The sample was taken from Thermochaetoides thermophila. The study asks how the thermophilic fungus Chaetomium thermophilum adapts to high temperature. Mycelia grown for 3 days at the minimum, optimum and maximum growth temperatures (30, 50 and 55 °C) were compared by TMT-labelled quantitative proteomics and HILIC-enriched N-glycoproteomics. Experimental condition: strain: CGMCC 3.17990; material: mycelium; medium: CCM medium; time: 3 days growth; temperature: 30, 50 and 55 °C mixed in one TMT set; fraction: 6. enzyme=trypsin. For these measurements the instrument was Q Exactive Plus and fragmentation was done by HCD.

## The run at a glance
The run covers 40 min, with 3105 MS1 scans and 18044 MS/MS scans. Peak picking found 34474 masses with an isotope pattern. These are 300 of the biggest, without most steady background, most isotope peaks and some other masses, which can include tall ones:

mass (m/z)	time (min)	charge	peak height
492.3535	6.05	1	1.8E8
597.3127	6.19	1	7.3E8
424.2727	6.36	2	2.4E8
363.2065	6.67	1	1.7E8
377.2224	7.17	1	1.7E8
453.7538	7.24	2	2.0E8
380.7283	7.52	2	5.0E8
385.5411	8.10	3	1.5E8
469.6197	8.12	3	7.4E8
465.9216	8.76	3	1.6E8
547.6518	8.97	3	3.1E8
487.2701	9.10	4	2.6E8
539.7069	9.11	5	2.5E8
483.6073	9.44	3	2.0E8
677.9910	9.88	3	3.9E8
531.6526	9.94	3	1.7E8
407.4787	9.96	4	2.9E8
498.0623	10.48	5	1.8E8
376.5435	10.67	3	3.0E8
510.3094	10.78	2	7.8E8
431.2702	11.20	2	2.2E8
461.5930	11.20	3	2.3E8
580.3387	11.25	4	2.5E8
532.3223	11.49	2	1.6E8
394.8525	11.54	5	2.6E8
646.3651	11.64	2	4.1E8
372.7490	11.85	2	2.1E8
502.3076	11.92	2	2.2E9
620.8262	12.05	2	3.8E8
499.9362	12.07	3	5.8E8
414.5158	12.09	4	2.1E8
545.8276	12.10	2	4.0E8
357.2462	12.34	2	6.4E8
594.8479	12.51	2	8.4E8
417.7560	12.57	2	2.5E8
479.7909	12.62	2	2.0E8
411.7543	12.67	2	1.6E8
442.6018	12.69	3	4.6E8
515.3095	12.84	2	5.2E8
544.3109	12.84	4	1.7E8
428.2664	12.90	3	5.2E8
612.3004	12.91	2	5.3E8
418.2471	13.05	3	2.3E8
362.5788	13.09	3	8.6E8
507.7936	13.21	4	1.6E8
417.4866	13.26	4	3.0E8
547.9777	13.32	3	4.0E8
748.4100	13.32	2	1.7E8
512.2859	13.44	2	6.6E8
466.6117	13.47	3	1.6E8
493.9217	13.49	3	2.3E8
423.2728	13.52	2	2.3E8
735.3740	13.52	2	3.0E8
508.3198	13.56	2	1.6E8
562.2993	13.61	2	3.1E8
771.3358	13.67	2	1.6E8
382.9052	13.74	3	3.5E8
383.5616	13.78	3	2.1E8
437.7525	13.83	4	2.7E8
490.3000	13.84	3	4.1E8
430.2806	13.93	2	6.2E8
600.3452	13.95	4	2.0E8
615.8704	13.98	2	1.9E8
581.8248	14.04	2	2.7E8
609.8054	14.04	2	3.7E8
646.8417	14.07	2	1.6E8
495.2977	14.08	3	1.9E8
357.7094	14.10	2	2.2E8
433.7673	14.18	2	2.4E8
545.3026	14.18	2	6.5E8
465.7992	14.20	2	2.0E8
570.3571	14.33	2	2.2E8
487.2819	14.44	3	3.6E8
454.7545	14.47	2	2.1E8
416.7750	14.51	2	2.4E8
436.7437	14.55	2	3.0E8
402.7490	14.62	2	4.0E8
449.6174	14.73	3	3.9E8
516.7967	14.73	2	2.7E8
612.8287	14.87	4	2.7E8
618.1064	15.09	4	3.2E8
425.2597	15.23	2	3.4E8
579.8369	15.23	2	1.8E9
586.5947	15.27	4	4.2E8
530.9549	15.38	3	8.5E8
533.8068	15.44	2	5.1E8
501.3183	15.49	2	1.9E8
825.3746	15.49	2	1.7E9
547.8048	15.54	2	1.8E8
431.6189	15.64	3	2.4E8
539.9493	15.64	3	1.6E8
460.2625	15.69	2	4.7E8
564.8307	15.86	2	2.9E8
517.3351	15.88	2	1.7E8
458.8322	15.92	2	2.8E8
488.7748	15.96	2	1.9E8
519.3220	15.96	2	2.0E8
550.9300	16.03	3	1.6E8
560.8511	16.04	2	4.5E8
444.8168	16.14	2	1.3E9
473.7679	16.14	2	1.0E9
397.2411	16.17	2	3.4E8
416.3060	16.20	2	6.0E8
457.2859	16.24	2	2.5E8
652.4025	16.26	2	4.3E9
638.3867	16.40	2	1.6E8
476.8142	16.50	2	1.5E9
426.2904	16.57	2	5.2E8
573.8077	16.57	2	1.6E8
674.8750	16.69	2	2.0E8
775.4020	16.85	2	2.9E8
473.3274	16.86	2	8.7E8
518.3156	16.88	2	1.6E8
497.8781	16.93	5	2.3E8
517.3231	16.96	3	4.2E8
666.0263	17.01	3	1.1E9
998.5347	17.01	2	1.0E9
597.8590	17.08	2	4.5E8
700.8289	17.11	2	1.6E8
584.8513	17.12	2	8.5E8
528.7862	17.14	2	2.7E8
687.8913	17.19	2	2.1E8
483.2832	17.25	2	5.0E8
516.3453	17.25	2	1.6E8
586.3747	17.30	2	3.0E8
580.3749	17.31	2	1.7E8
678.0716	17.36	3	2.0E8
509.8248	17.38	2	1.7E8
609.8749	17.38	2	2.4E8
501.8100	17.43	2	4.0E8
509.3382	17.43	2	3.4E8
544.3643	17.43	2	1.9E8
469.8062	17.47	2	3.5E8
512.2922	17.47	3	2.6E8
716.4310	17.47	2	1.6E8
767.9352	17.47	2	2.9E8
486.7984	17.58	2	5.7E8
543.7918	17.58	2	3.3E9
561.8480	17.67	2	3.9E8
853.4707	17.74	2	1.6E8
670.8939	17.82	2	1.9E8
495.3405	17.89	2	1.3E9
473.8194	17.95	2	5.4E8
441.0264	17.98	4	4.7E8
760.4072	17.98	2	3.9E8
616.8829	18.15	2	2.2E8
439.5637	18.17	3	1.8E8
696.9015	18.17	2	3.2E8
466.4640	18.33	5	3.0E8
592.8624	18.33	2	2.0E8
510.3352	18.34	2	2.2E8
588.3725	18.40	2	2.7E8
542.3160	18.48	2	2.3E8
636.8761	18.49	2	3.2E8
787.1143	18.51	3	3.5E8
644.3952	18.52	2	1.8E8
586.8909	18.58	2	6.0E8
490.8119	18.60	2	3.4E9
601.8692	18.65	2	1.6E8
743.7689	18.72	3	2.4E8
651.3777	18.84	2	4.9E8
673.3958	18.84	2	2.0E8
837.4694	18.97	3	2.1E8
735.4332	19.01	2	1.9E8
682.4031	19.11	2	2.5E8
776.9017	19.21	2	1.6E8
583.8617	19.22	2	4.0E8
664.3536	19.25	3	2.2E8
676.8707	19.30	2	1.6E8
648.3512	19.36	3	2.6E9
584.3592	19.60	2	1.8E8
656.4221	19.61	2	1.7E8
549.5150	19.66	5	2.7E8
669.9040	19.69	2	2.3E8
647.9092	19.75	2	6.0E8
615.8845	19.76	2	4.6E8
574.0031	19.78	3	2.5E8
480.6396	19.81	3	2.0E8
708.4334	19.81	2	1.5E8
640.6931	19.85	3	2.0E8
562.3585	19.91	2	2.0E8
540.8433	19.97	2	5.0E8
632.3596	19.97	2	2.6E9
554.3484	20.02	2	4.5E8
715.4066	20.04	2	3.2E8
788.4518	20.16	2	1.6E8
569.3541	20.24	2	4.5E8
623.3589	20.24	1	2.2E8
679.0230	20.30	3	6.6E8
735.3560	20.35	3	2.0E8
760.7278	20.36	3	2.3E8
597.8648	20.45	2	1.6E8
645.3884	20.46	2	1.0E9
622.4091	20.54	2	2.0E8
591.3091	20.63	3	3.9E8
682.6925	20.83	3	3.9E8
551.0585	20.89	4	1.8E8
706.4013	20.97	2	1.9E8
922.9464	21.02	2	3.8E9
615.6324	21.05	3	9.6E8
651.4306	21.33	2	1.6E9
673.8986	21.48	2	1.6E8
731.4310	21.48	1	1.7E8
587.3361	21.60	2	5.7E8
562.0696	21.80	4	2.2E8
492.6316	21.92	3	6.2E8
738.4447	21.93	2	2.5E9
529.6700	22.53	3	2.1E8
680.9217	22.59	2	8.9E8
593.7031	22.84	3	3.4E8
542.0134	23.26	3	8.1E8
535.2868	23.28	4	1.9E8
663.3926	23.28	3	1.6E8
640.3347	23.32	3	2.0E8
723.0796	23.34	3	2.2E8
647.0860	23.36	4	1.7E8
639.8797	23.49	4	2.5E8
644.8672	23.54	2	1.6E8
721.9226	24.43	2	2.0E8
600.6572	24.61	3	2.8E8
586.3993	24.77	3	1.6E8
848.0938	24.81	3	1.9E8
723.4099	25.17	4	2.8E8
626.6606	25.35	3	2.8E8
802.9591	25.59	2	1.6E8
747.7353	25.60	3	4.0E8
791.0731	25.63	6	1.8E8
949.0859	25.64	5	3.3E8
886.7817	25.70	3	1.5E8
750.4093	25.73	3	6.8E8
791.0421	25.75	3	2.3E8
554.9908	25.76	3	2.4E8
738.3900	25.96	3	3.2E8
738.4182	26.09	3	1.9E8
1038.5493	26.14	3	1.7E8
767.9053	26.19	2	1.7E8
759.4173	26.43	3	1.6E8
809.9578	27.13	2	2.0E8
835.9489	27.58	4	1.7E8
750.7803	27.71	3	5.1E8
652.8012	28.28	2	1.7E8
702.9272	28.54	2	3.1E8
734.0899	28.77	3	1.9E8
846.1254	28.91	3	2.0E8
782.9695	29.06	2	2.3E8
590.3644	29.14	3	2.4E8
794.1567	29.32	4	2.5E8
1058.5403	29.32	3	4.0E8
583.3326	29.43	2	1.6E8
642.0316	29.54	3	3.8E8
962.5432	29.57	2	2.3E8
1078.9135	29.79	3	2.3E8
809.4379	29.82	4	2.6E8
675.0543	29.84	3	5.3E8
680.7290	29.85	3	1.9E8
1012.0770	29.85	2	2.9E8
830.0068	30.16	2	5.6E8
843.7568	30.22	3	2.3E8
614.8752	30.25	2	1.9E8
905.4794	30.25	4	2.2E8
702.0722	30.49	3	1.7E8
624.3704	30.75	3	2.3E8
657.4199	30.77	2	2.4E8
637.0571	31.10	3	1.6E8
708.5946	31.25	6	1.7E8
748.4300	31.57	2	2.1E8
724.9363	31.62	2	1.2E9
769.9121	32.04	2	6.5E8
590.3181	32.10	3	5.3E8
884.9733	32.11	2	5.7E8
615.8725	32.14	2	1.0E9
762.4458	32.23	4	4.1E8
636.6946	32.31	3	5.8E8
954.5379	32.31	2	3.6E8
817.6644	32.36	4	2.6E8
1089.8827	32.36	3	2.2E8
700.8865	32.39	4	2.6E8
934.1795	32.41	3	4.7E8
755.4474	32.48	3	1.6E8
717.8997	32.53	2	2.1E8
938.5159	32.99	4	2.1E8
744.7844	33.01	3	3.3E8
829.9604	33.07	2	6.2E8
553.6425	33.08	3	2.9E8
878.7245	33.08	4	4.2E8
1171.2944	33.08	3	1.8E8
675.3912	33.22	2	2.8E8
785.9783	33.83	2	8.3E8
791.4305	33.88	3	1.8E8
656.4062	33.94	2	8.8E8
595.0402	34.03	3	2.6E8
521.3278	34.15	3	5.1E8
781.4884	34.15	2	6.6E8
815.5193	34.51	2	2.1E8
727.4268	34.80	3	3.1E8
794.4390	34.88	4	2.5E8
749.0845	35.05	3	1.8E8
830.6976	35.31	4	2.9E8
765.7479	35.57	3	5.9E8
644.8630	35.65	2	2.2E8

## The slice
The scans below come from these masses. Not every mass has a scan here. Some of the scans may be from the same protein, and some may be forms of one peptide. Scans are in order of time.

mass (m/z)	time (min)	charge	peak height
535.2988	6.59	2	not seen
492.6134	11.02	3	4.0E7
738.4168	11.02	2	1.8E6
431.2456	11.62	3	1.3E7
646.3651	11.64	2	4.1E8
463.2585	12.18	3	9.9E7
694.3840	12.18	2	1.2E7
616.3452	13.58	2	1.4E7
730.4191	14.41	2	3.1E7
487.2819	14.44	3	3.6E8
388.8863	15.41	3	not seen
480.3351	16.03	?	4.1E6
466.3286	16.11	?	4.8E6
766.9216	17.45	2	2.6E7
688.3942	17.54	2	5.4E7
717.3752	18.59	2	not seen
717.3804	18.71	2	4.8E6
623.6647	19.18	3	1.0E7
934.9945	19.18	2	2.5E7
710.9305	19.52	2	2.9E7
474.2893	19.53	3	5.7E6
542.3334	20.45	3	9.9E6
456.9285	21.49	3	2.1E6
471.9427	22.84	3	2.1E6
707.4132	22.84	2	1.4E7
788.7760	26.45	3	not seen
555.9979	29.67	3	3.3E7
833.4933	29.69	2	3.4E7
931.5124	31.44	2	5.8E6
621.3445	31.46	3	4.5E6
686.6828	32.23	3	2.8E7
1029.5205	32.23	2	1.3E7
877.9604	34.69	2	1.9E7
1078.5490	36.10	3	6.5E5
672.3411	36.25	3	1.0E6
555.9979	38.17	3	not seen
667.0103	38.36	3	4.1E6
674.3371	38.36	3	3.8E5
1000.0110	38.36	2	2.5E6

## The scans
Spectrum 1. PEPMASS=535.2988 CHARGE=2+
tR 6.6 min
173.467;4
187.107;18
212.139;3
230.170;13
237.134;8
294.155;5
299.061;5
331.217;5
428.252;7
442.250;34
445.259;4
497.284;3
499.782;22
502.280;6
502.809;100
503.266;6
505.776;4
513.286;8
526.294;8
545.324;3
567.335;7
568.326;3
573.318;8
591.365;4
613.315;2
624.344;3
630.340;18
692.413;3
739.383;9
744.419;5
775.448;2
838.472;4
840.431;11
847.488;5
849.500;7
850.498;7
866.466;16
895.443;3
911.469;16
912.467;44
Peptide call: (tmt)-TGNAGPRPA
Posterior probability: 98%
Fragment ions:
- 187.107: y(2)
- 497.284: y(5)
- 739.383: y(8)
- 331.217: b(1)
- 502.280: b(3)
- 573.318: b(4)
- 630.340: b(5)
- 442.250: b(7) 2+
- 613.315: b(5)-NH3
- 866.466: b(7)-NH3
- 545.324: a(4)
- 526.294: parent-H2O 2+
- 230.170: intact tag

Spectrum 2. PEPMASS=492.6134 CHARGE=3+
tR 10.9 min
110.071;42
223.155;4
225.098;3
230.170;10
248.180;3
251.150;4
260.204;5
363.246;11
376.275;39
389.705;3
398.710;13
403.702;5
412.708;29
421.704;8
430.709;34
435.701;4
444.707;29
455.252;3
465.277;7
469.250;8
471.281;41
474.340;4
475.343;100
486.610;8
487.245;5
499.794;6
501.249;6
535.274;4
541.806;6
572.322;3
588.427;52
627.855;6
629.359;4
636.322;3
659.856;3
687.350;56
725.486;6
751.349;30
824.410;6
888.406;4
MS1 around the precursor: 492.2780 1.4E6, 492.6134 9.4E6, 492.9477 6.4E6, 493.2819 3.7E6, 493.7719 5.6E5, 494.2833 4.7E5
Peptide call: (tmt)-GTM(ox)TDHLVK(tmt)
Posterior probability: 99%
Fragment ions:
- 376.275: y(1)
- 475.343: y(2)
- 588.427: y(3)
- 725.486: y(4)
- 363.246: y(4) 2+
- 471.281: y(6) 2+
- 535.274: b(3)
- 636.322: b(4)
- 751.349: b(5)
- 888.406: b(6)
- 444.707: b(6) 2+
- 501.249: b(7) 2+
- 572.322: b(4)-CH4SO
- 687.350: b(5)-CH4SO
- 824.410: b(6)-CH4SO
- 435.701: b(6)-H2O 2+
- 486.610: parent-H2O 3+
- 223.155: int(HL-CO)
- 251.150: int(HL)
- 110.071: Imm-H
- 230.170: intact tag

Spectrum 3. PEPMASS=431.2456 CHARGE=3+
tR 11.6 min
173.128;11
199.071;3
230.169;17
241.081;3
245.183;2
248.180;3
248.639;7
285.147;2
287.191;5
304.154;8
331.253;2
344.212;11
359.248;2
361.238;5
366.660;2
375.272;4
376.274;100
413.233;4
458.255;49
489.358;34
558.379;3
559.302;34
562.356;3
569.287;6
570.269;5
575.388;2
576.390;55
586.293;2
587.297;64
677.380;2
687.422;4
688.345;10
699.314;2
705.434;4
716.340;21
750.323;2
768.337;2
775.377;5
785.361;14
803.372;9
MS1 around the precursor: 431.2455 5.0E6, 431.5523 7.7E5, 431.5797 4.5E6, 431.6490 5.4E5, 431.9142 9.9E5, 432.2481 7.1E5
Peptide call: (tmt)-GGNEESLK(tmt)
Posterior probability: 99%
Fragment ions:
- 376.274: y(1)
- 489.358: y(2)
- 245.183: y(2) 2+
- 576.390: y(3)
- 705.434: y(4)
- 287.191: b(1)
- 344.212: b(2)
- 458.255: b(3)
- 587.297: b(4)
- 716.340: b(5)
- 803.372: b(6)
- 359.248: y(1)-NH3
- 558.379: y(3)-H2O
- 687.422: y(4)-H2O
- 569.287: b(4)-H2O
- 570.269: b(4)-NH3
- 699.314: b(5)-NH3
- 785.361: b(6)-H2O
- 559.302: a(4)
- 688.345: a(5)
- 775.377: a(6)
- 230.169: intact tag

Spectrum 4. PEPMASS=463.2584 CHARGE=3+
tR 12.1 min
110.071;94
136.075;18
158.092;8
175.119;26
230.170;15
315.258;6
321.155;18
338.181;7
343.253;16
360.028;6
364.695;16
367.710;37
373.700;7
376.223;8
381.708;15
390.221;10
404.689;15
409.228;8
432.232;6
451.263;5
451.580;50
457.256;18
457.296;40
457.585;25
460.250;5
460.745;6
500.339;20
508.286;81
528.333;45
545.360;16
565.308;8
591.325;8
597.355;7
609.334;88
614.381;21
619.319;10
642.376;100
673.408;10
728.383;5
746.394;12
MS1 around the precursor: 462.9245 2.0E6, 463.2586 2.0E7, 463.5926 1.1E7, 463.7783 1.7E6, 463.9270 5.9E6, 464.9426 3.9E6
Peptide call: (tmt)-LNANHTGLYR
Posterior probability: 99%
Fragment ions:
- 175.119: y(1)
- 338.181: y(2)
- 451.263: y(3)
- 508.286: y(4)
- 609.334: y(5)
- 746.394: y(6)
- 373.700: y(6) 2+
- 343.253: b(1)
- 457.296: b(2)
- 528.333: b(3)
- 642.376: b(4)
- 390.221: b(5) 2+
- 158.092: y(1)-NH3
- 321.155: y(2)-NH3
- 591.325: y(5)-H2O
- 728.383: y(6)-H2O
- 364.695: y(6)-H2O 2+
- 381.708: b(5)-NH3 2+
- 432.232: b(6)-NH3 2+
- 460.250: b(7)-H2O 2+
- 460.745: b(7)-NH3 2+
- 315.258: a(1)
- 500.339: a(3)
- 614.381: a(4)
- 457.256: parent-H2O 3+
- 457.585: parent-NH3 3+
- 110.071: Imm-H
- 136.075: Imm-Y
- 230.170: intact tag

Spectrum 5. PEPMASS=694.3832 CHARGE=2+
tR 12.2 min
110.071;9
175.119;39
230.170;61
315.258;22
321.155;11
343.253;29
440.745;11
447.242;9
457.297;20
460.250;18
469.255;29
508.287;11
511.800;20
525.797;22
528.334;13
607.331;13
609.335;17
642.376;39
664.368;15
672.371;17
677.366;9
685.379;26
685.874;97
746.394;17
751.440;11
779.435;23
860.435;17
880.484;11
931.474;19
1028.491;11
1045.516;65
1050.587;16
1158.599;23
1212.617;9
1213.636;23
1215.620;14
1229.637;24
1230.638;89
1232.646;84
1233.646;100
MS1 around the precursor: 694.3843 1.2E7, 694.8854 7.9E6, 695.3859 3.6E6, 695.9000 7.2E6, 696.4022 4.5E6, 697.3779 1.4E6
The same neutral mass as scan 4, at another charge and at about the same time. Shared peaks include that scan's b(1), b(2), b(3), b(4), y(1), y(4), y(5) and y(6).
Peptide call: (tmt)-LNANHTGLYR
Posterior probability: 99%
Fragment ions:
- 175.119: y(1)
- 508.287: y(4)
- 609.335: y(5)
- 746.394: y(6)
- 860.435: y(7)
- 931.474: y(8)
- 1045.516: y(9)
- 343.253: b(1)
- 457.297: b(2)
- 528.334: b(3)
- 642.376: b(4)
- 779.435: b(5)
- 880.484: b(6)
- 440.745: b(6) 2+
- 469.255: b(7) 2+
- 1050.587: b(8)
- 525.797: b(8) 2+
- 607.331: b(9) 2+
- 321.155: y(2)-NH3
- 1028.491: y(9)-NH3
- 460.250: b(7)-H2O 2+
- 315.258: a(1)
- 751.440: a(5)
- 685.379: parent-H2O 2+
- 685.874: parent-NH3 2+
- 110.071: Imm-H
- 230.170: intact tag

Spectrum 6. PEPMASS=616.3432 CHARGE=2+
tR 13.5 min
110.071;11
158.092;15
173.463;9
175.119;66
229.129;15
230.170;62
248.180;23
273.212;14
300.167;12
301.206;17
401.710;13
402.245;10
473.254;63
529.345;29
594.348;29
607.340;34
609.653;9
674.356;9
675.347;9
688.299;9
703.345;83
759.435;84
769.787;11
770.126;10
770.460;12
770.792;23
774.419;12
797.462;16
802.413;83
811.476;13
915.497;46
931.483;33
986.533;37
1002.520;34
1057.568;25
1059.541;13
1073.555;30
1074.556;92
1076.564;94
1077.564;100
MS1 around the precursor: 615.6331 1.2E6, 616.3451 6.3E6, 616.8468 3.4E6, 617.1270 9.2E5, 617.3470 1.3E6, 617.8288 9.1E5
Peptide call: (tmt)-AGDTEVLAAR
Posterior probability: 99%
Fragment ions:
- 175.119: y(1)
- 529.345: y(5)
- 759.435: y(7)
- 931.483: y(9)
- 301.206: b(1)
- 473.254: b(3)
- 703.345: b(5)
- 802.413: b(6)
- 915.497: b(7)
- 986.533: b(8)
- 1057.568: b(9)
- 158.092: y(1)-NH3
- 229.129: y(2)-NH3
- 300.167: y(3)-NH3
- 273.212: a(1)
- 675.347: a(5)
- 774.419: a(6)
- 607.340: parent-H2O 2+
- 230.170: intact tag

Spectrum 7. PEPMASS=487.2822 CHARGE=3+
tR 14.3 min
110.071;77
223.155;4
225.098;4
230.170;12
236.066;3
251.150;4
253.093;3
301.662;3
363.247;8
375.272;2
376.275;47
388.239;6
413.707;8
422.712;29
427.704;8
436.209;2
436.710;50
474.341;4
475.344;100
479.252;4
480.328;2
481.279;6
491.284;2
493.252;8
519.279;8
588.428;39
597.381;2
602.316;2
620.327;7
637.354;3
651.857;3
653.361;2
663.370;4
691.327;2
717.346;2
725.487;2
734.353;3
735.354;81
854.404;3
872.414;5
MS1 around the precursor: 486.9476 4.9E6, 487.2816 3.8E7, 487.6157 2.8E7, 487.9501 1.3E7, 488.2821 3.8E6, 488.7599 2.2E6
Against scan 2, the neutral mass is about 15.99 Da lighter. Shared peaks include that scan's y(1), y(2), y(3), y(4) and y(4) 2+. Moved by the same mass, divided by the ion's charge: scan 2's b(3) to 519.279, b(4) to 620.327, b(5) to 735.354, b(6) to 872.414, b(6) 2+ to 436.710.
Peptide call: (tmt)-GTMTDHLVK(tmt)
Posterior probability: 99%
Fragment ions:
- 376.275: y(1)
- 475.344: y(2)
- 588.428: y(3)
- 725.487: y(4)
- 363.247: y(4) 2+
- 388.239: b(2)
- 519.279: b(3)
- 620.327: b(4)
- 735.354: b(5)
- 872.414: b(6)
- 436.710: b(6) 2+
- 493.252: b(7) 2+
- 602.316: b(4)-H2O
- 717.346: b(5)-H2O
- 854.404: b(6)-H2O
- 427.704: b(6)-H2O 2+
- 491.284: a(3)
- 481.279: parent-H2O 3+
- 223.155: int(HL-CO)
- 225.098: int(DH-CO)
- 251.150: int(HL)
- 253.093: int(DH)
- 110.071: Imm-H
- 230.170: intact tag

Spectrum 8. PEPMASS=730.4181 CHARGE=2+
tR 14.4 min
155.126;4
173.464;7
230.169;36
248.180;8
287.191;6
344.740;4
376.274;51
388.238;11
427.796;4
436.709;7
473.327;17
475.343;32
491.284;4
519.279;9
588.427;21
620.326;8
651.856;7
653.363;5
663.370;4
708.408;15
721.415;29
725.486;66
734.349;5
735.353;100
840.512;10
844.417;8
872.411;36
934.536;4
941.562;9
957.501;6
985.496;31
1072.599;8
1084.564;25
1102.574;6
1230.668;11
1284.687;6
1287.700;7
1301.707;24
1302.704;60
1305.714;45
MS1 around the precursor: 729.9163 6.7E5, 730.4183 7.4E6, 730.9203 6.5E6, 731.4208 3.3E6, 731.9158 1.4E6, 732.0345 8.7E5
The same neutral mass as scan 7, at another charge and at about the same time. Shared peaks include that scan's b(4), b(5), b(6), b(6) 2+, y(1), y(2), y(3) and y(4).
Peptide call: (tmt)-GTMTDHLVK(tmt)
Posterior probability: 99%
Fragment ions:
- 376.274: y(1)
- 475.343: y(2)
- 588.427: y(3)
- 725.486: y(4)
- 840.512: y(5)
- 941.562: y(6)
- 1072.599: y(7)
- 287.191: b(1)
- 388.238: b(2)
- 519.279: b(3)
- 620.326: b(4)
- 735.353: b(5)
- 872.411: b(6)
- 436.709: b(6) 2+
- 985.496: b(7)
- 1084.564: b(8)
- 491.284: a(3)
- 844.417: a(6)
- 957.501: a(7)
- 721.415: parent-H2O 2+
- 230.169: intact tag

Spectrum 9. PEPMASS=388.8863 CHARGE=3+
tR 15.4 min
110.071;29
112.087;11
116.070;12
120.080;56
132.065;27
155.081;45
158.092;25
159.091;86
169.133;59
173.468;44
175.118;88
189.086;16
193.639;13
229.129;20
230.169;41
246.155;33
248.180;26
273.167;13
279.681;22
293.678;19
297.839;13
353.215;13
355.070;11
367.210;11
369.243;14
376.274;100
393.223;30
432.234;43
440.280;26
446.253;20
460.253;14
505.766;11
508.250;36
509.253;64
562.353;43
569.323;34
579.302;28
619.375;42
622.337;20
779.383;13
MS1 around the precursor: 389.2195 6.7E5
Peptide call: (tmt)-RAEFWAR
Posterior probability: 99%
Fragment ions:
- 175.118: y(1)
- 246.155: y(2)
- 432.234: y(3)
- 579.302: y(4)
- 779.383: y(6)
- 193.639: b(1) 2+
- 293.678: b(3) 2+
- 367.210: b(4) 2+
- 460.253: b(5) 2+
- 158.092: y(1)-NH3
- 229.129: y(2)-NH3
- 440.280: b(2)-NH3
- 569.323: b(3)-NH3
- 112.087: Imm-R-NH3
- 120.080: Imm-F
- 159.091: Imm-W
- 230.169: intact tag

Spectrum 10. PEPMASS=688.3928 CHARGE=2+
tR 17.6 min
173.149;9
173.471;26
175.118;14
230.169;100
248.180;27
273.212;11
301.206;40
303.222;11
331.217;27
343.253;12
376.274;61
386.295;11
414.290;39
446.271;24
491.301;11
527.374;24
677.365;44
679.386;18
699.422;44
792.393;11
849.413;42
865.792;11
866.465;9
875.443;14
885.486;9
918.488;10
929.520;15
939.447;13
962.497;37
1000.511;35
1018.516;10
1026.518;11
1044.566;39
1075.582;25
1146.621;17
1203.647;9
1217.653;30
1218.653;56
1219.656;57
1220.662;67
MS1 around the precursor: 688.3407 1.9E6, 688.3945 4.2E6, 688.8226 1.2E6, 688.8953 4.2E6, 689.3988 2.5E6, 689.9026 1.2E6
Peptide call: (tmt)-AILGDGEDK(tmt)
Posterior probability: 99%
Fragment ions:
- 376.274: y(1)
- 491.301: y(2)
- 677.365: y(4)
- 792.393: y(5)
- 849.413: y(6)
- 962.497: y(7)
- 1075.582: y(8)
- 301.206: b(1)
- 414.290: b(2)
- 527.374: b(3)
- 699.422: b(5)
- 885.486: b(7)
- 1000.511: b(8)
- 273.212: a(1)
- 386.295: a(2)
- 679.386: parent-H2O 2+
- 230.169: intact tag

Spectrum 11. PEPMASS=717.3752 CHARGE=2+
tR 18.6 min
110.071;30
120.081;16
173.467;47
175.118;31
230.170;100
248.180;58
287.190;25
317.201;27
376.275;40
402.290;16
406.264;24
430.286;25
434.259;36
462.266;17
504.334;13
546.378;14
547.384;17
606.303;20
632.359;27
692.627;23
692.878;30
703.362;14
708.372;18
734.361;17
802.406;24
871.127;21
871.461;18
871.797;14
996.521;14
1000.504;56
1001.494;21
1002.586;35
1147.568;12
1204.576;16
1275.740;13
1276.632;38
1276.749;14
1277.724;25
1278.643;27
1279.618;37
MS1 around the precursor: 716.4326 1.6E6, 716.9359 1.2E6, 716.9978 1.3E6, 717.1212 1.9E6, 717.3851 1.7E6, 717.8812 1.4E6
Peptide call: (tmt)-GFPTPNESSLR
Posterior probability: 90%
Fragment ions:
- 175.118: y(1)
- 462.266: y(4)
- 802.406: y(7)
- 1000.504: y(9)
- 1147.568: y(10)
- 287.190: b(1)
- 434.259: b(2)
- 632.359: b(4)
- 406.264: a(2)
- 708.372: parent-H2O 2+
- 120.081: Imm-F
- 230.170: intact tag

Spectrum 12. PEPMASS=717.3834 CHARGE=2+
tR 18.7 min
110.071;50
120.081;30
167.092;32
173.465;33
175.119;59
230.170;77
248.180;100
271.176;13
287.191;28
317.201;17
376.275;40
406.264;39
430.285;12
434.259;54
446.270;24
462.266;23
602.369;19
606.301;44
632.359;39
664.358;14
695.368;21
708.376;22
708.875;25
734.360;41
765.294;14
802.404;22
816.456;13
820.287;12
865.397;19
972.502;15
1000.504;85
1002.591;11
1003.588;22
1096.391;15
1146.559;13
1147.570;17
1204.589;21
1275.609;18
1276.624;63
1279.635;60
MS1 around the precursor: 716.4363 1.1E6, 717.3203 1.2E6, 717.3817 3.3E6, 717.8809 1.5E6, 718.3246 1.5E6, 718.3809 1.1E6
Same precursor as scan 11 and at about the same time. The peaks in common include scan 11's b(1), b(2), b(4), y(1), y(4), y(7), y(9) and y(10).
Peptide call: (tmt)-GFPTPNESSLR
Posterior probability: 99%
Fragment ions:
- 175.119: y(1)
- 462.266: y(4)
- 802.404: y(7)
- 1000.504: y(9)
- 1147.570: y(10)
- 287.191: b(1)
- 434.259: b(2)
- 632.359: b(4)
- 972.502: b(7)
- 1146.559: b(9)
- 271.176: y(2)-NH3
- 406.264: a(2)
- 708.376: parent-H2O 2+
- 120.081: Imm-F
- 230.170: intact tag
- 708.875: parent-H2O 2+ iso1

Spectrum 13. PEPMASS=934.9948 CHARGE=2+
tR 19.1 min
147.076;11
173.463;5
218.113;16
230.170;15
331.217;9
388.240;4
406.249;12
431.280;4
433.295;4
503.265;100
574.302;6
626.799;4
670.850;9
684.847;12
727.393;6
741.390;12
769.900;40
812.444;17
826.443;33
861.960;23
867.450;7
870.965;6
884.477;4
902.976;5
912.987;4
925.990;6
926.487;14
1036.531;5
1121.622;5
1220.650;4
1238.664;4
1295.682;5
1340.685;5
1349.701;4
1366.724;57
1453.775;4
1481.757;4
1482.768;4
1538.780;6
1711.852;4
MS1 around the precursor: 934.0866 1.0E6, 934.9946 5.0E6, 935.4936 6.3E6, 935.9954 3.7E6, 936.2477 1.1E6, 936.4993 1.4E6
Peptide call: (tmt)-TGN(deam)AGPRPAC(cam)GVIGIAQ
Posterior probability: 99%
Fragment ions:
- 147.076: y(1)
- 218.113: y(2)
- 1238.664: y(12)
- 1295.682: y(13)
- 1366.724: y(14)
- 331.217: b(1)
- 388.240: b(2)
- 503.265: b(3)
- 574.302: b(4)
- 884.477: b(7)
- 684.847: b(12) 2+
- 741.390: b(13) 2+
- 1538.780: b(14)
- 769.900: b(14) 2+
- 826.443: b(15) 2+
- 861.960: b(16) 2+
- 1349.701: y(14)-NH3
- 867.450: b(7)-NH3
- 626.799: b(11)-NH3 2+
- 925.990: parent-H2O 2+
- 926.487: parent-NH3 2+
- 230.170: intact tag

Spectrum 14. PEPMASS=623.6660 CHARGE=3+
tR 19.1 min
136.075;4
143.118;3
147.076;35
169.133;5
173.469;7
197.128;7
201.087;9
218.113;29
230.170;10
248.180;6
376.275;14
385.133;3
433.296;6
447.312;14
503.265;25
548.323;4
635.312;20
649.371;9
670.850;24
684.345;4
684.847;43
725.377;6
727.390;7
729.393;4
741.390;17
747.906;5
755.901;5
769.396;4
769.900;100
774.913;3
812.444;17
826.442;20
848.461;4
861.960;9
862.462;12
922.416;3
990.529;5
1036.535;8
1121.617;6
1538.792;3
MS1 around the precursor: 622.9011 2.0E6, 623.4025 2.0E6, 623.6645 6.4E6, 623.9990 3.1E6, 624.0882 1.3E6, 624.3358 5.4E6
Same neutral mass and time as scan 13, whose b(3), b(12) 2+, b(13) 2+, b(14), b(14) 2+, b(15) 2+, b(16) 2+ and y(2) are here too. So it is probably the same peptide, although on its own this scan gives no match.
Peptide call: unidentified

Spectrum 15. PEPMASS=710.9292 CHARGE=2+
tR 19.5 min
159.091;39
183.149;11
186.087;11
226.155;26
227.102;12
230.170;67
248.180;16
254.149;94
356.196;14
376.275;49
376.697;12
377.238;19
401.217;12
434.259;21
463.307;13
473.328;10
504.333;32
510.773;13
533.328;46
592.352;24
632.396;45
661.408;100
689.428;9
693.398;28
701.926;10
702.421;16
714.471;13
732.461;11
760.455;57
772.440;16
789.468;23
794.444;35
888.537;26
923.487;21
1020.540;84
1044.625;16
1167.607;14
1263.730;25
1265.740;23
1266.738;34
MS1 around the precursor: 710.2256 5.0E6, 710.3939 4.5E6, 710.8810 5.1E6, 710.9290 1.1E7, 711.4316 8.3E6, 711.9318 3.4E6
Peptide call: (tmt)-FGVVQPTSK(tmt)
Posterior probability: 99%
Fragment ions:
- 376.275: y(1)
- 463.307: y(2)
- 661.408: y(4)
- 789.468: y(5)
- 888.537: y(6)
- 1044.625: y(8)
- 377.238: b(1)
- 434.259: b(2)
- 533.328: b(3)
- 632.396: b(4)
- 760.455: b(5)
- 772.440: y(5)-NH3
- 732.461: a(5)
- 701.926: parent-H2O 2+
- 702.421: parent-NH3 2+
- 230.170: intact tag

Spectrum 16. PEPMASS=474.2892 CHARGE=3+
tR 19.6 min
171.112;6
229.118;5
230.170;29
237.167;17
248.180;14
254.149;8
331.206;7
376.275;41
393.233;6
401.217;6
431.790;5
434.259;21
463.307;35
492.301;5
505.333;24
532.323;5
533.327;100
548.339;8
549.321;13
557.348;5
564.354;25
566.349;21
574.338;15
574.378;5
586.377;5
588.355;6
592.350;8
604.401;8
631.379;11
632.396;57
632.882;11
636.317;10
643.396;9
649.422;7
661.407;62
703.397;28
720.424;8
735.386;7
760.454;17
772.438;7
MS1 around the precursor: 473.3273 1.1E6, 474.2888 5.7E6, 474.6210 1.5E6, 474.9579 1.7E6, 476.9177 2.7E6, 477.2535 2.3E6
The same neutral mass as scan 15, at another charge and at about the same time. The peaks in common include scan 15's b(2), b(3), b(4), b(5), y(1), y(2) and y(4).
Peptide call: (tmt)-FGVVQPTSK(tmt)
Posterior probability: 99%
Fragment ions:
- 376.275: y(1)
- 463.307: y(2)
- 564.354: y(3)
- 661.407: y(4)
- 331.206: y(4) 2+
- 434.259: b(2)
- 533.327: b(3)
- 632.396: b(4)
- 760.454: b(5)
- 643.396: y(4)-H2O
- 772.438: y(5)-NH3
- 505.333: a(3)
- 604.401: a(4)
- 230.170: intact tag

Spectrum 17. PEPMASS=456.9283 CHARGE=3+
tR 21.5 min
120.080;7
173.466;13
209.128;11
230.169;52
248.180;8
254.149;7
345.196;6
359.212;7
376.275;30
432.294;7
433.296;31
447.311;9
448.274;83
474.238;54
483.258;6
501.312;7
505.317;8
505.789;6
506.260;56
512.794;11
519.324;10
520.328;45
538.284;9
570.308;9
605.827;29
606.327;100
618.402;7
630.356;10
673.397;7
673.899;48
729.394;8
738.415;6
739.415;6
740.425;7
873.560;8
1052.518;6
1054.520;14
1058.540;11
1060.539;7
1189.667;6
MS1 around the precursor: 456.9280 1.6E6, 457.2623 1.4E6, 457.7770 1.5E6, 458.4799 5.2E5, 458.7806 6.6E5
Peptide call: unassigned

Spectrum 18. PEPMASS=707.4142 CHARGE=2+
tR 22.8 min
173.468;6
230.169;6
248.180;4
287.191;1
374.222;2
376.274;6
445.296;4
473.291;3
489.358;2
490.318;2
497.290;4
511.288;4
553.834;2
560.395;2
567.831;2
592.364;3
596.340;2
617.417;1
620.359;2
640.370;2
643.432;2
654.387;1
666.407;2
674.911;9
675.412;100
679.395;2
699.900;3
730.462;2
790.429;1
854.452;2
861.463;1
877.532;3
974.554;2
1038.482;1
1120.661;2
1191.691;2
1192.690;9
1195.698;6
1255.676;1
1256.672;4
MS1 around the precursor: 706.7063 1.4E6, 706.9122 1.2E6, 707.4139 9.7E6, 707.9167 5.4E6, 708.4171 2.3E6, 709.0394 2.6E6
Peptide call: (tmt)-GSVFSM(ox)ALK(tmt)
Posterior probability: 90%
Fragment ions:
- 376.274: y(1)
- 489.358: y(2)
- 560.395: y(3)
- 287.191: b(1)
- 374.222: b(2)
- 473.291: b(3)
- 620.359: b(4)
- 643.432: y(4)-CH4SO
- 730.462: y(5)-CH4SO
- 877.532: y(6)-CH4SO
- 790.429: b(6)-CH4SO
- 861.463: b(7)-CH4SO
- 445.296: a(3)
- 592.364: a(4)
- 675.412: parent-CH4SO 2+
- 230.169: intact tag

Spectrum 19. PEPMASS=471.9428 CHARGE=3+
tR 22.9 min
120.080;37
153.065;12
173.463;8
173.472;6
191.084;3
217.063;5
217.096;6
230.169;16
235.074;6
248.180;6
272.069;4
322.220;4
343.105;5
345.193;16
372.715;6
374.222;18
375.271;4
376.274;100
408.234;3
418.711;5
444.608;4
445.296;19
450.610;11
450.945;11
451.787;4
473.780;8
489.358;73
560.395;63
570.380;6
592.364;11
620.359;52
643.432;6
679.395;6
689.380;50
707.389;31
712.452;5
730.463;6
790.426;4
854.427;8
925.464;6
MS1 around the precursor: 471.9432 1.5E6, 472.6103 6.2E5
The same neutral mass as scan 18, in a different charge state and at about the same time. Shared peaks include scan 18's b(2), b(4), y(1), y(2) and y(3).
Peptide call: (tmt)-GSVFSM(ox)ALK(tmt)
Posterior probability: 99%
Fragment ions:
- 376.274: y(1)
- 489.358: y(2)
- 560.395: y(3)
- 374.222: b(2)
- 620.359: b(4)
- 707.389: b(5)
- 854.427: b(6)
- 925.464: b(7)
- 643.432: y(4)-CH4SO
- 730.463: y(5)-CH4SO
- 689.380: b(5)-H2O
- 790.426: b(6)-CH4SO
- 445.296: a(3)
- 592.364: a(4)
- 679.395: a(5)
- 450.610: parent-CH4SO 3+
- 217.063: int(SM(ox)-H2O)
- 235.074: int(SM(ox))
- 120.080: Imm-F
- 230.169: intact tag
- 450.945: parent-CH4SO 3+ iso1

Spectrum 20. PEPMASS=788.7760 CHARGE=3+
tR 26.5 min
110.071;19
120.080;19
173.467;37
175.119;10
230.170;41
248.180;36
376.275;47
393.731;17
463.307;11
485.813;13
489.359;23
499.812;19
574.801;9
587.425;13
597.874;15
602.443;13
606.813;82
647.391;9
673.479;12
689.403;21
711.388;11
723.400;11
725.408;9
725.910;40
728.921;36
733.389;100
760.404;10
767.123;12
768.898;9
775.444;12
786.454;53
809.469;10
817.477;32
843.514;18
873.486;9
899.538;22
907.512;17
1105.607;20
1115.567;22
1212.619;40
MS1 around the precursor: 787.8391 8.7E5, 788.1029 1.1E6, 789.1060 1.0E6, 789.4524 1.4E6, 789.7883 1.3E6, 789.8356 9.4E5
Peptide call: (tmt)-K(tmt)PQWPVFDPVTSM(ox)K(tmt) isolated at M+1
Posterior probability: 50%
Fragment ions:
- 376.275: y(1)
- 711.388: y(4)
- 907.512: y(6)
- 587.425: b(1)
- 499.812: b(4) 2+
- 597.874: b(6) 2+
- 728.921: b(8) 2+
- 647.391: y(4)-CH4SO
- 843.514: y(6)-CH4SO
- 1105.607: y(8)-CH4SO
- 120.080: Imm-F
- 230.170: intact tag

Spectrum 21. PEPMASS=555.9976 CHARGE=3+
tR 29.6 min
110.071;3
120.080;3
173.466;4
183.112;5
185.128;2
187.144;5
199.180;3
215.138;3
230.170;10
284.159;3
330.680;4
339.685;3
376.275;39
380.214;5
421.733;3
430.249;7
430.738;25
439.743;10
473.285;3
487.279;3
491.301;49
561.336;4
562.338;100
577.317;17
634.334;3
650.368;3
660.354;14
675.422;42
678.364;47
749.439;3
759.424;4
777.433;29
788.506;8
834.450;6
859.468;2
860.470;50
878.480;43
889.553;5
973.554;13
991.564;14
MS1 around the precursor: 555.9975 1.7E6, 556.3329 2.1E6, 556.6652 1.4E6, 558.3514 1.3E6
Peptide call: (tmt)-AEFTVTLIADK(tmt)
Posterior probability: 99%
Fragment ions:
- 376.275: y(1)
- 491.301: y(2)
- 562.338: y(3)
- 675.422: y(4)
- 788.506: y(5)
- 889.553: y(6)
- 430.249: b(2)
- 577.317: b(3)
- 678.364: b(4)
- 777.433: b(5)
- 878.480: b(6)
- 991.564: b(7)
- 660.354: b(4)-H2O
- 759.424: b(5)-H2O
- 860.470: b(6)-H2O
- 973.554: b(7)-H2O
- 650.368: a(4)
- 749.439: a(5)
- 185.128: int(IA)
- 187.144: int(TL-CO)
- 215.138: int(TL)
- 120.080: Imm-F
- 230.170: intact tag

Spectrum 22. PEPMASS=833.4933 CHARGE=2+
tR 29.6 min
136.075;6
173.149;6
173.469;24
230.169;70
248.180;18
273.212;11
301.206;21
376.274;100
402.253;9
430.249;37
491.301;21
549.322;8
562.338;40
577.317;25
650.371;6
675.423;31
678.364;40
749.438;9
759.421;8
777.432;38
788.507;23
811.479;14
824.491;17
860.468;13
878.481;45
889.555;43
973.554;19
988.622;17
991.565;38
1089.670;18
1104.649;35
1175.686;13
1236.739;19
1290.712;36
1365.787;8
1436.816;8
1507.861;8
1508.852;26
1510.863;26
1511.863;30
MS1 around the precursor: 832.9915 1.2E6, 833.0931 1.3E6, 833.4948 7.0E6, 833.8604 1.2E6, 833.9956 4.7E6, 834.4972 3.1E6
Same neutral mass as scan 21, in a different charge state and at about the same time. Shared peaks include that scan's b(6), b(7), y(1), y(2), y(3), y(4), y(5) and y(6).
Peptide call: (tmt)-AEFTVTLIADK(tmt)
Posterior probability: 99%
Fragment ions:
- 376.274: y(1)
- 491.301: y(2)
- 562.338: y(3)
- 675.423: y(4)
- 788.507: y(5)
- 889.555: y(6)
- 988.622: y(7)
- 1089.670: y(8)
- 1236.739: y(9)
- 1365.787: y(10)
- 301.206: b(1)
- 430.249: b(2)
- 577.317: b(3)
- 678.364: b(4)
- 777.432: b(5)
- 878.481: b(6)
- 991.565: b(7)
- 1104.649: b(8)
- 1175.686: b(9)
- 1290.712: b(10)
- 759.421: b(5)-H2O
- 860.468: b(6)-H2O
- 973.554: b(7)-H2O
- 273.212: a(1)
- 402.253: a(2)
- 549.322: a(3)
- 650.371: a(4)
- 749.438: a(5)
- 824.491: parent-H2O 2+
- 230.169: intact tag

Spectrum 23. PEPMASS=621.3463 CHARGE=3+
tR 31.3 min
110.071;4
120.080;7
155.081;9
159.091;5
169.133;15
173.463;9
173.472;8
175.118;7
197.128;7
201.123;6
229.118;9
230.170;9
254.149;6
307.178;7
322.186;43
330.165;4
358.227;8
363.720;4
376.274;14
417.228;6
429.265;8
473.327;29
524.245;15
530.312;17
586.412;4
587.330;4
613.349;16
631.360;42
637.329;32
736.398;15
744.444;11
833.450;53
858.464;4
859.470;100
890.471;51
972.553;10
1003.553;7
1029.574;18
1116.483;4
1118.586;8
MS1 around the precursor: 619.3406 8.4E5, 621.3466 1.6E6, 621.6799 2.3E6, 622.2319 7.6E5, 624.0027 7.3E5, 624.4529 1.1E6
Peptide call: (tmt)-QATTIDIGPVLSDFR
Posterior probability: 99%
Fragment ions:
- 175.118: y(1)
- 322.186: y(2)
- 524.245: y(4)
- 637.329: y(5)
- 736.398: y(6)
- 833.450: y(7)
- 417.228: y(7) 2+
- 890.471: y(8)
- 1003.553: y(9)
- 1118.586: y(10)
- 358.227: b(1)
- 429.265: b(2)
- 530.312: b(3)
- 631.360: b(4)
- 744.444: b(5)
- 859.470: b(6)
- 972.553: b(7)
- 1029.574: b(8)
- 613.349: b(4)-H2O
- 155.081: int(GP)
- 169.133: int(PV-CO)
- 197.128: int(PV)
- 201.123: int(LS)
- 229.118: int(ID)
- 254.149: int(GPV)
- 330.165: int(TID)
- 120.080: Imm-F
- 230.170: intact tag

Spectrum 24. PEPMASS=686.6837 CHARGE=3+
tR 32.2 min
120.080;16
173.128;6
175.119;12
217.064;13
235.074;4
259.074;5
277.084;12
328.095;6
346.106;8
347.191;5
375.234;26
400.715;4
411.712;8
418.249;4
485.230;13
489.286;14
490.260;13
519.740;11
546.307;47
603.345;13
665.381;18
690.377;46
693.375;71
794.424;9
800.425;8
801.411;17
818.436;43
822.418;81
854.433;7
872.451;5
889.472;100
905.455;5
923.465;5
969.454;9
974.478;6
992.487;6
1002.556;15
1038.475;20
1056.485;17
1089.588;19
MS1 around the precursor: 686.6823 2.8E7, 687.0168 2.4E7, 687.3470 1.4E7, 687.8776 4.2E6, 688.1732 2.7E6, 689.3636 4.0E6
Peptide call: (tmt)-STAGFEM(ox)SLAQSLDSIR
Posterior probability: 99%
Fragment ions:
- 175.119: y(1)
- 375.234: y(3)
- 490.260: y(4)
- 603.345: y(5)
- 690.377: y(6)
- 818.436: y(7)
- 889.472: y(8)
- 1002.556: y(9)
- 1089.588: y(10)
- 418.249: b(2)
- 489.286: b(3)
- 546.307: b(4)
- 693.375: b(5)
- 822.418: b(6)
- 969.454: b(7)
- 1056.485: b(8)
- 800.425: y(7)-H2O
- 801.411: y(7)-NH3
- 400.715: y(7)-H2O 2+
- 872.451: y(8)-NH3
- 905.455: b(7)-CH4SO
- 992.487: b(8)-CH4SO
- 1038.475: b(8)-H2O
- 665.381: a(5)
- 794.424: a(6)
- 217.064: int(M(ox)S-H2O)
- 235.074: int(M(ox)S)
- 259.074: int(EM(ox)-H2O)
- 277.084: int(EM(ox))
- 120.080: Imm-F

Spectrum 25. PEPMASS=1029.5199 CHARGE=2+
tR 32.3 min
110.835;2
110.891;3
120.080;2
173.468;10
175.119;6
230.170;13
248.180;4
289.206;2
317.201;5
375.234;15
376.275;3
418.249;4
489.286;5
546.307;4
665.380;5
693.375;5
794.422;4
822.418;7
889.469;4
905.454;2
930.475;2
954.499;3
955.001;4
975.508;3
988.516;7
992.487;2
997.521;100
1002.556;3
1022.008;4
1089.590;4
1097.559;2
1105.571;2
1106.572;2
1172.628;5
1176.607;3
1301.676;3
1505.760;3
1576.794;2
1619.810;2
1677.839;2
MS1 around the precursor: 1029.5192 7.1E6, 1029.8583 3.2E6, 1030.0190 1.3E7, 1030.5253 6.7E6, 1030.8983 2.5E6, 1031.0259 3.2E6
Same neutral mass as scan 24, in a different charge state and at about the same time. Shared peaks include that scan's b(4), b(5), b(6), y(1), y(3), y(8), y(9) and y(10).
Peptide call: (tmt)-STAGFEM(ox)SLAQSLDSIR
Posterior probability: 99%
Fragment ions:
- 175.119: y(1)
- 375.234: y(3)
- 889.469: y(8)
- 1002.556: y(9)
- 1089.590: y(10)
- 317.201: b(1)
- 418.249: b(2)
- 489.286: b(3)
- 546.307: b(4)
- 693.375: b(5)
- 822.418: b(6)
- 1172.628: y(11)-CH4SO
- 1505.760: y(14)-CH4SO
- 1576.794: y(15)-CH4SO
- 1677.839: y(16)-CH4SO
- 905.454: b(7)-CH4SO
- 992.487: b(8)-CH4SO
- 1105.571: b(9)-CH4SO
- 1176.607: b(10)-CH4SO
- 1619.810: b(14)-CH4SO
- 289.206: a(1)
- 665.380: a(5)
- 794.422: a(6)
- 997.521: parent-CH4SO 2+
- 120.080: Imm-F
- 230.170: intact tag
- 1106.572: b(9)-CH4SO iso1

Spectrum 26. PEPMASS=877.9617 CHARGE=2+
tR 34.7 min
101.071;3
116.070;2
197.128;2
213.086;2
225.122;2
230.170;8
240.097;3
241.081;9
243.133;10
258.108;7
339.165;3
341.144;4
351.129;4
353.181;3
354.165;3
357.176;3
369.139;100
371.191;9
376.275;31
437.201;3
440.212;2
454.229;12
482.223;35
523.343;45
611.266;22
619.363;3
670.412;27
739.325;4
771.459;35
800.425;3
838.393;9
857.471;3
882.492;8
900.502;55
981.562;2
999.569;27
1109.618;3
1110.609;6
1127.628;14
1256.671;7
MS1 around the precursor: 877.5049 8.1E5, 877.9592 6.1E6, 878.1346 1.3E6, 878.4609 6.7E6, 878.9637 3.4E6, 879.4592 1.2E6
Peptide call: QEQLEQVETFFK(tmt)
Posterior probability: 80%
Lower-ranked matches: QELQEQVETFFK(tmt), probability 20%
Two adjacent residues could be the other way round.
Fragment ions (first sequence):
- 376.275: y(1)
- 523.343: y(2)
- 670.412: y(3)
- 771.459: y(4)
- 900.502: y(5)
- 999.569: y(6)
- 1127.628: y(7)
- 1256.671: y(8)
- 258.108: b(2)
- 882.492: y(5)-H2O
- 981.562: y(6)-H2O
- 1109.618: y(7)-H2O
- 1110.609: y(7)-NH3
- 240.097: b(2)-H2O
- 241.081: b(2)-NH3
- 369.139: b(3)-NH3
- 482.223: b(4)-NH3
- 611.266: b(5)-NH3
- 739.325: b(6)-NH3
- 838.393: b(7)-NH3
- 101.071: a(1)
- 225.122: int(LE-H2O)
- 243.133: int(LE)
- 339.165: int(EQV-H2O)
- 353.181: int(EQL-H2O)
- 357.176: int(EQV)
- 371.191: int(EQL)
- 230.170: intact tag

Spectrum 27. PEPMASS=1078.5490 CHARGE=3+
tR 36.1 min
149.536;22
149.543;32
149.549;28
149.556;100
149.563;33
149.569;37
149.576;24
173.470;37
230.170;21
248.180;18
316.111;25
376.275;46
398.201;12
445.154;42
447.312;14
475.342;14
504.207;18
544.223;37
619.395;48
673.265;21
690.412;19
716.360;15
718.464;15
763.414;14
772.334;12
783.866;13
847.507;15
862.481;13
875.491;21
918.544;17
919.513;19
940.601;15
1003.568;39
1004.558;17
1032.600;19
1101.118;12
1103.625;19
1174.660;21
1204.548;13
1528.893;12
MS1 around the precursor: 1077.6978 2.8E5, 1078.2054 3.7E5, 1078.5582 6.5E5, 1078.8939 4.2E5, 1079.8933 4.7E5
Peptide call: (tmt)-SLADFVGLAAC(cam)GGFSYGDVLGAGQGWAK(tmt) isolated at M+1
Posterior probability: 90%
Fragment ions:
- 376.275: y(1)
- 447.312: y(2)
- 690.412: y(4)
- 875.491: y(6)
- 1003.568: y(8)
- 763.414: b(5)
- 862.481: b(6)
- 919.513: b(7)
- 1032.600: b(8)
- 1103.625: b(9)
- 1174.660: b(10)
- 230.170: intact tag

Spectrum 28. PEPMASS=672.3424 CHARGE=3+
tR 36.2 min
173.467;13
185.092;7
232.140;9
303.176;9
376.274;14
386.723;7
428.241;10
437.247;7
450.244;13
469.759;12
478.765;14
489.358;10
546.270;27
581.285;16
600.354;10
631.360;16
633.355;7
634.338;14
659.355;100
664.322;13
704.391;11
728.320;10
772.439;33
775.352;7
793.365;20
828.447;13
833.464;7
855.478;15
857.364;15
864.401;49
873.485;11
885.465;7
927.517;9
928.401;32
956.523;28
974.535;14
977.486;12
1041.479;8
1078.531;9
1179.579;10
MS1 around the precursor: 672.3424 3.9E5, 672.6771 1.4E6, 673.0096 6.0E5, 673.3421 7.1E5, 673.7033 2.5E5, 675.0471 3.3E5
Peptide call: (tmt)-SDGGLITTIAEM(ox)MFAGR
Posterior probability: 90%
Lower-ranked matches: (tmt)-SDGGLITTIAEMM(ox)FAGR, probability 5%
The peaks do not settle the modification site.
Fragment ions (first sequence):
- 232.140: y(2)
- 303.176: y(3)
- 450.244: y(4)
- 581.285: y(5)
- 728.320: y(6)
- 857.364: y(7)
- 928.401: y(8)
- 1041.479: y(9)
- 546.270: b(4)
- 659.355: b(5)
- 772.439: b(6)
- 873.485: b(7)
- 974.535: b(8)
- 664.322: y(6)-CH4SO
- 793.365: y(7)-CH4SO
- 864.401: y(8)-CH4SO
- 977.486: y(9)-CH4SO
- 1078.531: y(10)-CH4SO
- 1179.579: y(11)-CH4SO
- 855.478: b(7)-H2O
- 956.523: b(8)-H2O
- 631.360: a(5)

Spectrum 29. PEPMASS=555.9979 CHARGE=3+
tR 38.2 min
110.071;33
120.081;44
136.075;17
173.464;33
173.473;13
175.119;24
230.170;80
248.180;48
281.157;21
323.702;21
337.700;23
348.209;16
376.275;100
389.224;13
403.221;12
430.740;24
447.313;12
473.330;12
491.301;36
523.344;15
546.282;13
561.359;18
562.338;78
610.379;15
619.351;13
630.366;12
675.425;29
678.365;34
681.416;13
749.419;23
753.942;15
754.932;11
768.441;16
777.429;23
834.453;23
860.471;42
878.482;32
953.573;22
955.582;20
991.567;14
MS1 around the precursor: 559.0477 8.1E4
Same neutral mass as scan 22, in a different charge state, but 9 min later. Recurring here: scan 22's b(4), b(5), b(6), b(7), y(1), y(2), y(3) and y(4).
Peptide call: (tmt)-AEFTVTLIADK(tmt)
Posterior probability: 99%
Fragment ions:
- 376.275: y(1)
- 491.301: y(2)
- 562.338: y(3)
- 675.425: y(4)
- 678.365: b(4)
- 777.429: b(5)
- 878.482: b(6)
- 991.567: b(7)
- 860.471: b(6)-H2O
- 120.081: Imm-F
- 230.170: intact tag

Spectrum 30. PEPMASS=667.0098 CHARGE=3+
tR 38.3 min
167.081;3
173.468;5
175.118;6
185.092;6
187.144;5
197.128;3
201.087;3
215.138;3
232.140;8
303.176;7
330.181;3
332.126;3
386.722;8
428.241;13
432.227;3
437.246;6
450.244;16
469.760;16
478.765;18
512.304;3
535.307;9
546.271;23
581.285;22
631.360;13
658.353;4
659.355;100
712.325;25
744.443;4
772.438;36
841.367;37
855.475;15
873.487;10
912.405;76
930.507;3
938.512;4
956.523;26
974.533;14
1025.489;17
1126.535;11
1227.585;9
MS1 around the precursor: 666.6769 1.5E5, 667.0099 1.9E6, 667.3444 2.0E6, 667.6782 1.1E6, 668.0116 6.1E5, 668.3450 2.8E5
Against scan 28, this peptide measures about 16.00 Da lighter. Shared peaks include scan 28's b(5), b(6), b(7), b(8), y(2), y(3), y(4) and y(5). Moved by the same mass: scan 28's y(6) to 712.325, y(7) to 841.367, y(8) to 912.405, y(9) to 1025.489.
Peptide call: (tmt)-SDGGLITTIAEMMFAGR
Posterior probability: 99%
Fragment ions:
- 175.118: y(1)
- 232.140: y(2)
- 303.176: y(3)
- 450.244: y(4)
- 581.285: y(5)
- 712.325: y(6)
- 841.367: y(7)
- 912.405: y(8)
- 1025.489: y(9)
- 1126.535: y(10)
- 1227.585: y(11)
- 432.227: b(2)
- 546.271: b(4)
- 659.355: b(5)
- 772.438: b(6)
- 873.487: b(7)
- 974.533: b(8)
- 855.475: b(7)-H2O
- 956.523: b(8)-H2O
- 631.360: a(5)
- 744.443: a(6)
- 187.144: int(IT-CO)
- 197.128: int(IT-H2O)
- 201.087: int(AE)
- 215.138: int(IT)
- 332.126: int(AEM)

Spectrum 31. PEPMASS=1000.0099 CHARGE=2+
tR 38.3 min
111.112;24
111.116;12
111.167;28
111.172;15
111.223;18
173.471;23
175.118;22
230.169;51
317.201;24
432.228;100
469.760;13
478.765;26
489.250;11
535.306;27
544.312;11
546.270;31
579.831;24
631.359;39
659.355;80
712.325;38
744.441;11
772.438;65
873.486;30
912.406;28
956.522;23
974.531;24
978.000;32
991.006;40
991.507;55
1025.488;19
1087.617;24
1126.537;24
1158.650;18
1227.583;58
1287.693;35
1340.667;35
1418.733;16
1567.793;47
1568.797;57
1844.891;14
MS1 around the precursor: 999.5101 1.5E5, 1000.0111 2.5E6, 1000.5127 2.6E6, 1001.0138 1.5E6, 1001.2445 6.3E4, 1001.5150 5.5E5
Same neutral mass as scan 30, in a different charge state and at about the same time. The peaks in common include that scan's b(7), b(8), y(1), y(6), y(8), y(9), y(10) and y(11).
Peptide call: (tmt)-SDGGLITTIAEMMFAGR
Posterior probability: 99%
Fragment ions:
- 175.118: y(1)
- 712.325: y(6)
- 912.406: y(8)
- 1025.488: y(9)
- 1126.537: y(10)
- 1227.583: y(11)
- 1340.667: y(12)
- 1567.793: y(15)
- 317.201: b(1)
- 432.228: b(2)
- 489.250: b(3)
- 546.270: b(4)
- 659.355: b(5)
- 772.438: b(6)
- 873.486: b(7)
- 974.531: b(8)
- 1087.617: b(9)
- 1158.650: b(10)
- 1287.693: b(11)
- 1418.733: b(12)
- 956.522: b(8)-H2O
- 631.359: a(5)
- 744.441: a(6)
- 991.006: parent-H2O 2+
- 230.169: intact tag
- 991.507: parent-H2O 2+ iso1
- 1568.797: y(15) iso1

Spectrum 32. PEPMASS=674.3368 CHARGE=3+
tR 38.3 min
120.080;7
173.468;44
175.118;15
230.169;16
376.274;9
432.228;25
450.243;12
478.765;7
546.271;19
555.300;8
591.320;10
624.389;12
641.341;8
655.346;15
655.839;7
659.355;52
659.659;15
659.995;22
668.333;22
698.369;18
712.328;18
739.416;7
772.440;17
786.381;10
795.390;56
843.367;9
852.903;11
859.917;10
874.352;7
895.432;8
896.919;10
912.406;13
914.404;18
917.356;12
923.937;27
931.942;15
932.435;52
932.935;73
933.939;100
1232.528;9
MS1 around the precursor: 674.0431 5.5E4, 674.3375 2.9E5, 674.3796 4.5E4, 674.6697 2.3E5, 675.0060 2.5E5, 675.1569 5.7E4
Relative to scan 30, this peptide measures about 21.98 Da heavier. The peaks in common include that scan's b(2), b(4), b(5), b(6), y(1), y(4) and y(6).
Peptide call: (tmt)-SDGGLITTIAEMMFAGR, carrying a sodium ion in place of a proton (+21.982 Da) at an undetermined site
Posterior probability: 90%
Fragment ions:
- 175.118: y(1)
- 450.243: y(4)
- 712.328: y(6)
- 795.390: y(15) 2+
- 852.903: y(16) 2+
- 432.228: b(2)
- 546.271: b(4)
- 659.355: b(5)
- 772.440: b(6)
- 917.356: y(8)-NH3
- 1232.528: y(11)-NH3
- 786.381: y(15)-H2O 2+
- 641.341: b(5)-H2O
- 668.333: parent-H2O 3+
- 120.080: Imm-F
- 230.169: intact tag

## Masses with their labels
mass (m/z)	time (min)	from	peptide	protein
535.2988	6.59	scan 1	(tmt)-TGNAGPRPA	Superoxide dismutase [Cu-Zn] (G0S1F8)
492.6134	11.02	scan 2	(tmt)-GTM(ox)TDHLVK(tmt)	Superoxide dismutase [Cu-Zn] (G0S1F8)
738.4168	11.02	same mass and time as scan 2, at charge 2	(tmt)-GTM(ox)TDHLVK(tmt)	Superoxide dismutase [Cu-Zn] (G0S1F8)
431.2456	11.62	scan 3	(tmt)-GGNEESLK(tmt)	Superoxide dismutase [Cu-Zn] (G0S1F8)
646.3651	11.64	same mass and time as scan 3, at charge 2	(tmt)-GGNEESLK(tmt)	Superoxide dismutase [Cu-Zn] (G0S1F8)
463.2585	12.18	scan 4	(tmt)-LNANHTGLYR	Aminopeptidase (G0SGR7)
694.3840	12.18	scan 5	(tmt)-LNANHTGLYR	Aminopeptidase (G0SGR7)
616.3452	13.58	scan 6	(tmt)-AGDTEVLAAR	26S proteasome regulatory subunit-like protein (G0S8Z7)
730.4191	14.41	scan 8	(tmt)-GTMTDHLVK(tmt)	Superoxide dismutase [Cu-Zn] (G0S1F8)
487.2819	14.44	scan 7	(tmt)-GTMTDHLVK(tmt)	Superoxide dismutase [Cu-Zn] (G0S1F8)
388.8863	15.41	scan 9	(tmt)-RAEFWAR	26S proteasome regulatory subunit-like protein (G0S8Z7)
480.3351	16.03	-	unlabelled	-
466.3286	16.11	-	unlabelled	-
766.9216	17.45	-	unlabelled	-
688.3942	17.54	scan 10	(tmt)-AILGDGEDK(tmt)	26S proteasome regulatory subunit-like protein (G0S8Z7)
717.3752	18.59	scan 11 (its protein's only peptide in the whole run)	(tmt)-GFPTPNESSLR	Putative transcription factor (G0SDI4) (rests on one peptide)
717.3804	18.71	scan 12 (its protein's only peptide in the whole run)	(tmt)-GFPTPNESSLR	Putative transcription factor (G0SDI4) (rests on one peptide)
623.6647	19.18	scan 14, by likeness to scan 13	(tmt)-TGN(deam)AGPRPAC(cam)GVIGIAQ	Superoxide dismutase [Cu-Zn] (G0S1F8)
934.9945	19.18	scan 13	(tmt)-TGN(deam)AGPRPAC(cam)GVIGIAQ	Superoxide dismutase [Cu-Zn] (G0S1F8)
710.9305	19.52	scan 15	(tmt)-FGVVQPTSK(tmt)	Phosphoribosylformylglycinamidine synthase (G0S4K1)
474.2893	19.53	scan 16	(tmt)-FGVVQPTSK(tmt)	Phosphoribosylformylglycinamidine synthase (G0S4K1)
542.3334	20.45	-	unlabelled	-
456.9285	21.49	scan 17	unlabelled	-
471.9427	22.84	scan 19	(tmt)-GSVFSM(ox)ALK(tmt)	Aminopeptidase (G0SGR7)
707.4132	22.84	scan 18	(tmt)-GSVFSM(ox)ALK(tmt)	Aminopeptidase (G0SGR7)
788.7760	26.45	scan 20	(tmt)-K(tmt)PQWPVFDPVTSM(ox)K(tmt) isolated at M+1 (uncertain)	Phosphoribosylformylglycinamidine synthase (G0S4K1), if the peptide is right
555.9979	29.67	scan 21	(tmt)-AEFTVTLIADK(tmt)	Aminopeptidase (G0SGR7)
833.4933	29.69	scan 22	(tmt)-AEFTVTLIADK(tmt)	Aminopeptidase (G0SGR7)
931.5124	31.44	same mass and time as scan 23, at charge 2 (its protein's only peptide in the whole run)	(tmt)-QATTIDIGPVLSDFR	Ubiquitin carboxyl-terminal hydrolase (G0SGY0) (rests on one peptide)
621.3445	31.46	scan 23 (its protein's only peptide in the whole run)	(tmt)-QATTIDIGPVLSDFR	Ubiquitin carboxyl-terminal hydrolase (G0SGY0) (rests on one peptide)
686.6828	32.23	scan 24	(tmt)-STAGFEM(ox)SLAQSLDSIR	Aminopeptidase (G0SGR7)
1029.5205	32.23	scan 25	(tmt)-STAGFEM(ox)SLAQSLDSIR	Aminopeptidase (G0SGR7)
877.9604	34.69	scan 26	QEQLEQVETFFK(tmt) (uncertain)	Aminopeptidase (G0SGR7), if the peptide is right
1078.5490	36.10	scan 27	(tmt)-SLADFVGLAAC(cam)GGFSYGDVLGAGQGWAK(tmt) isolated at M+1	Phosphoribosylformylglycinamidine synthase (G0S4K1)
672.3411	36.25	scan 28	(tmt)-SDGGLITTIAEM(ox)MFAGR (site uncertain)	Phosphoribosylformylglycinamidine synthase (G0S4K1)
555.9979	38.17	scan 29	(tmt)-AEFTVTLIADK(tmt)	Aminopeptidase (G0SGR7)
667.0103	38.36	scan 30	(tmt)-SDGGLITTIAEMMFAGR	Phosphoribosylformylglycinamidine synthase (G0S4K1)
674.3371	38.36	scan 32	(tmt)-SDGGLITTIAEMMFAGR with a sodium ion in place of a proton (+21.982 Da); the site is not settled	Phosphoribosylformylglycinamidine synthase (G0S4K1)
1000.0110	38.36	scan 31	(tmt)-SDGGLITTIAEMMFAGR	Phosphoribosylformylglycinamidine synthase (G0S4K1)

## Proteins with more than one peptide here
- Scans 1, 2, 3, 7, 8 and 13: 4 peptides of Superoxide dismutase [Cu-Zn] (CTHT_0013440, G0S1F8, Chaetomium thermophilum). These scans cover residues 98-106 and 130-154 of its 154 residues.
- Scans 4, 5, 18, 19, 21, 22, 24, 25 and 29: 4 peptides of Aminopeptidase (CTHT_0067310, G0SGR7, Chaetomium thermophilum). These scans cover residues 167-177, 547-556, 714-722 and 845-861 of its 885 residues. Scan 26 may belong here too.
- Scans 6, 9 and 10: 3 peptides of 26S proteasome regulatory subunit-like protein (CTHT_0044010, G0S8Z7, Chaetomium thermophilum). These scans cover residues 134-143, 146-152 and 287-295 of its 495 residues.
- Scans 15, 16, 27, 28, 30, 31 and 32: 3 peptides of Phosphoribosylformylglycinamidine synthase (CTHT_0031290, G0S4K1, Chaetomium thermophilum). These scans cover residues 927-943, 1002-1010 and 1134-1161 of its 1355 residues. Scan 20 may belong here too.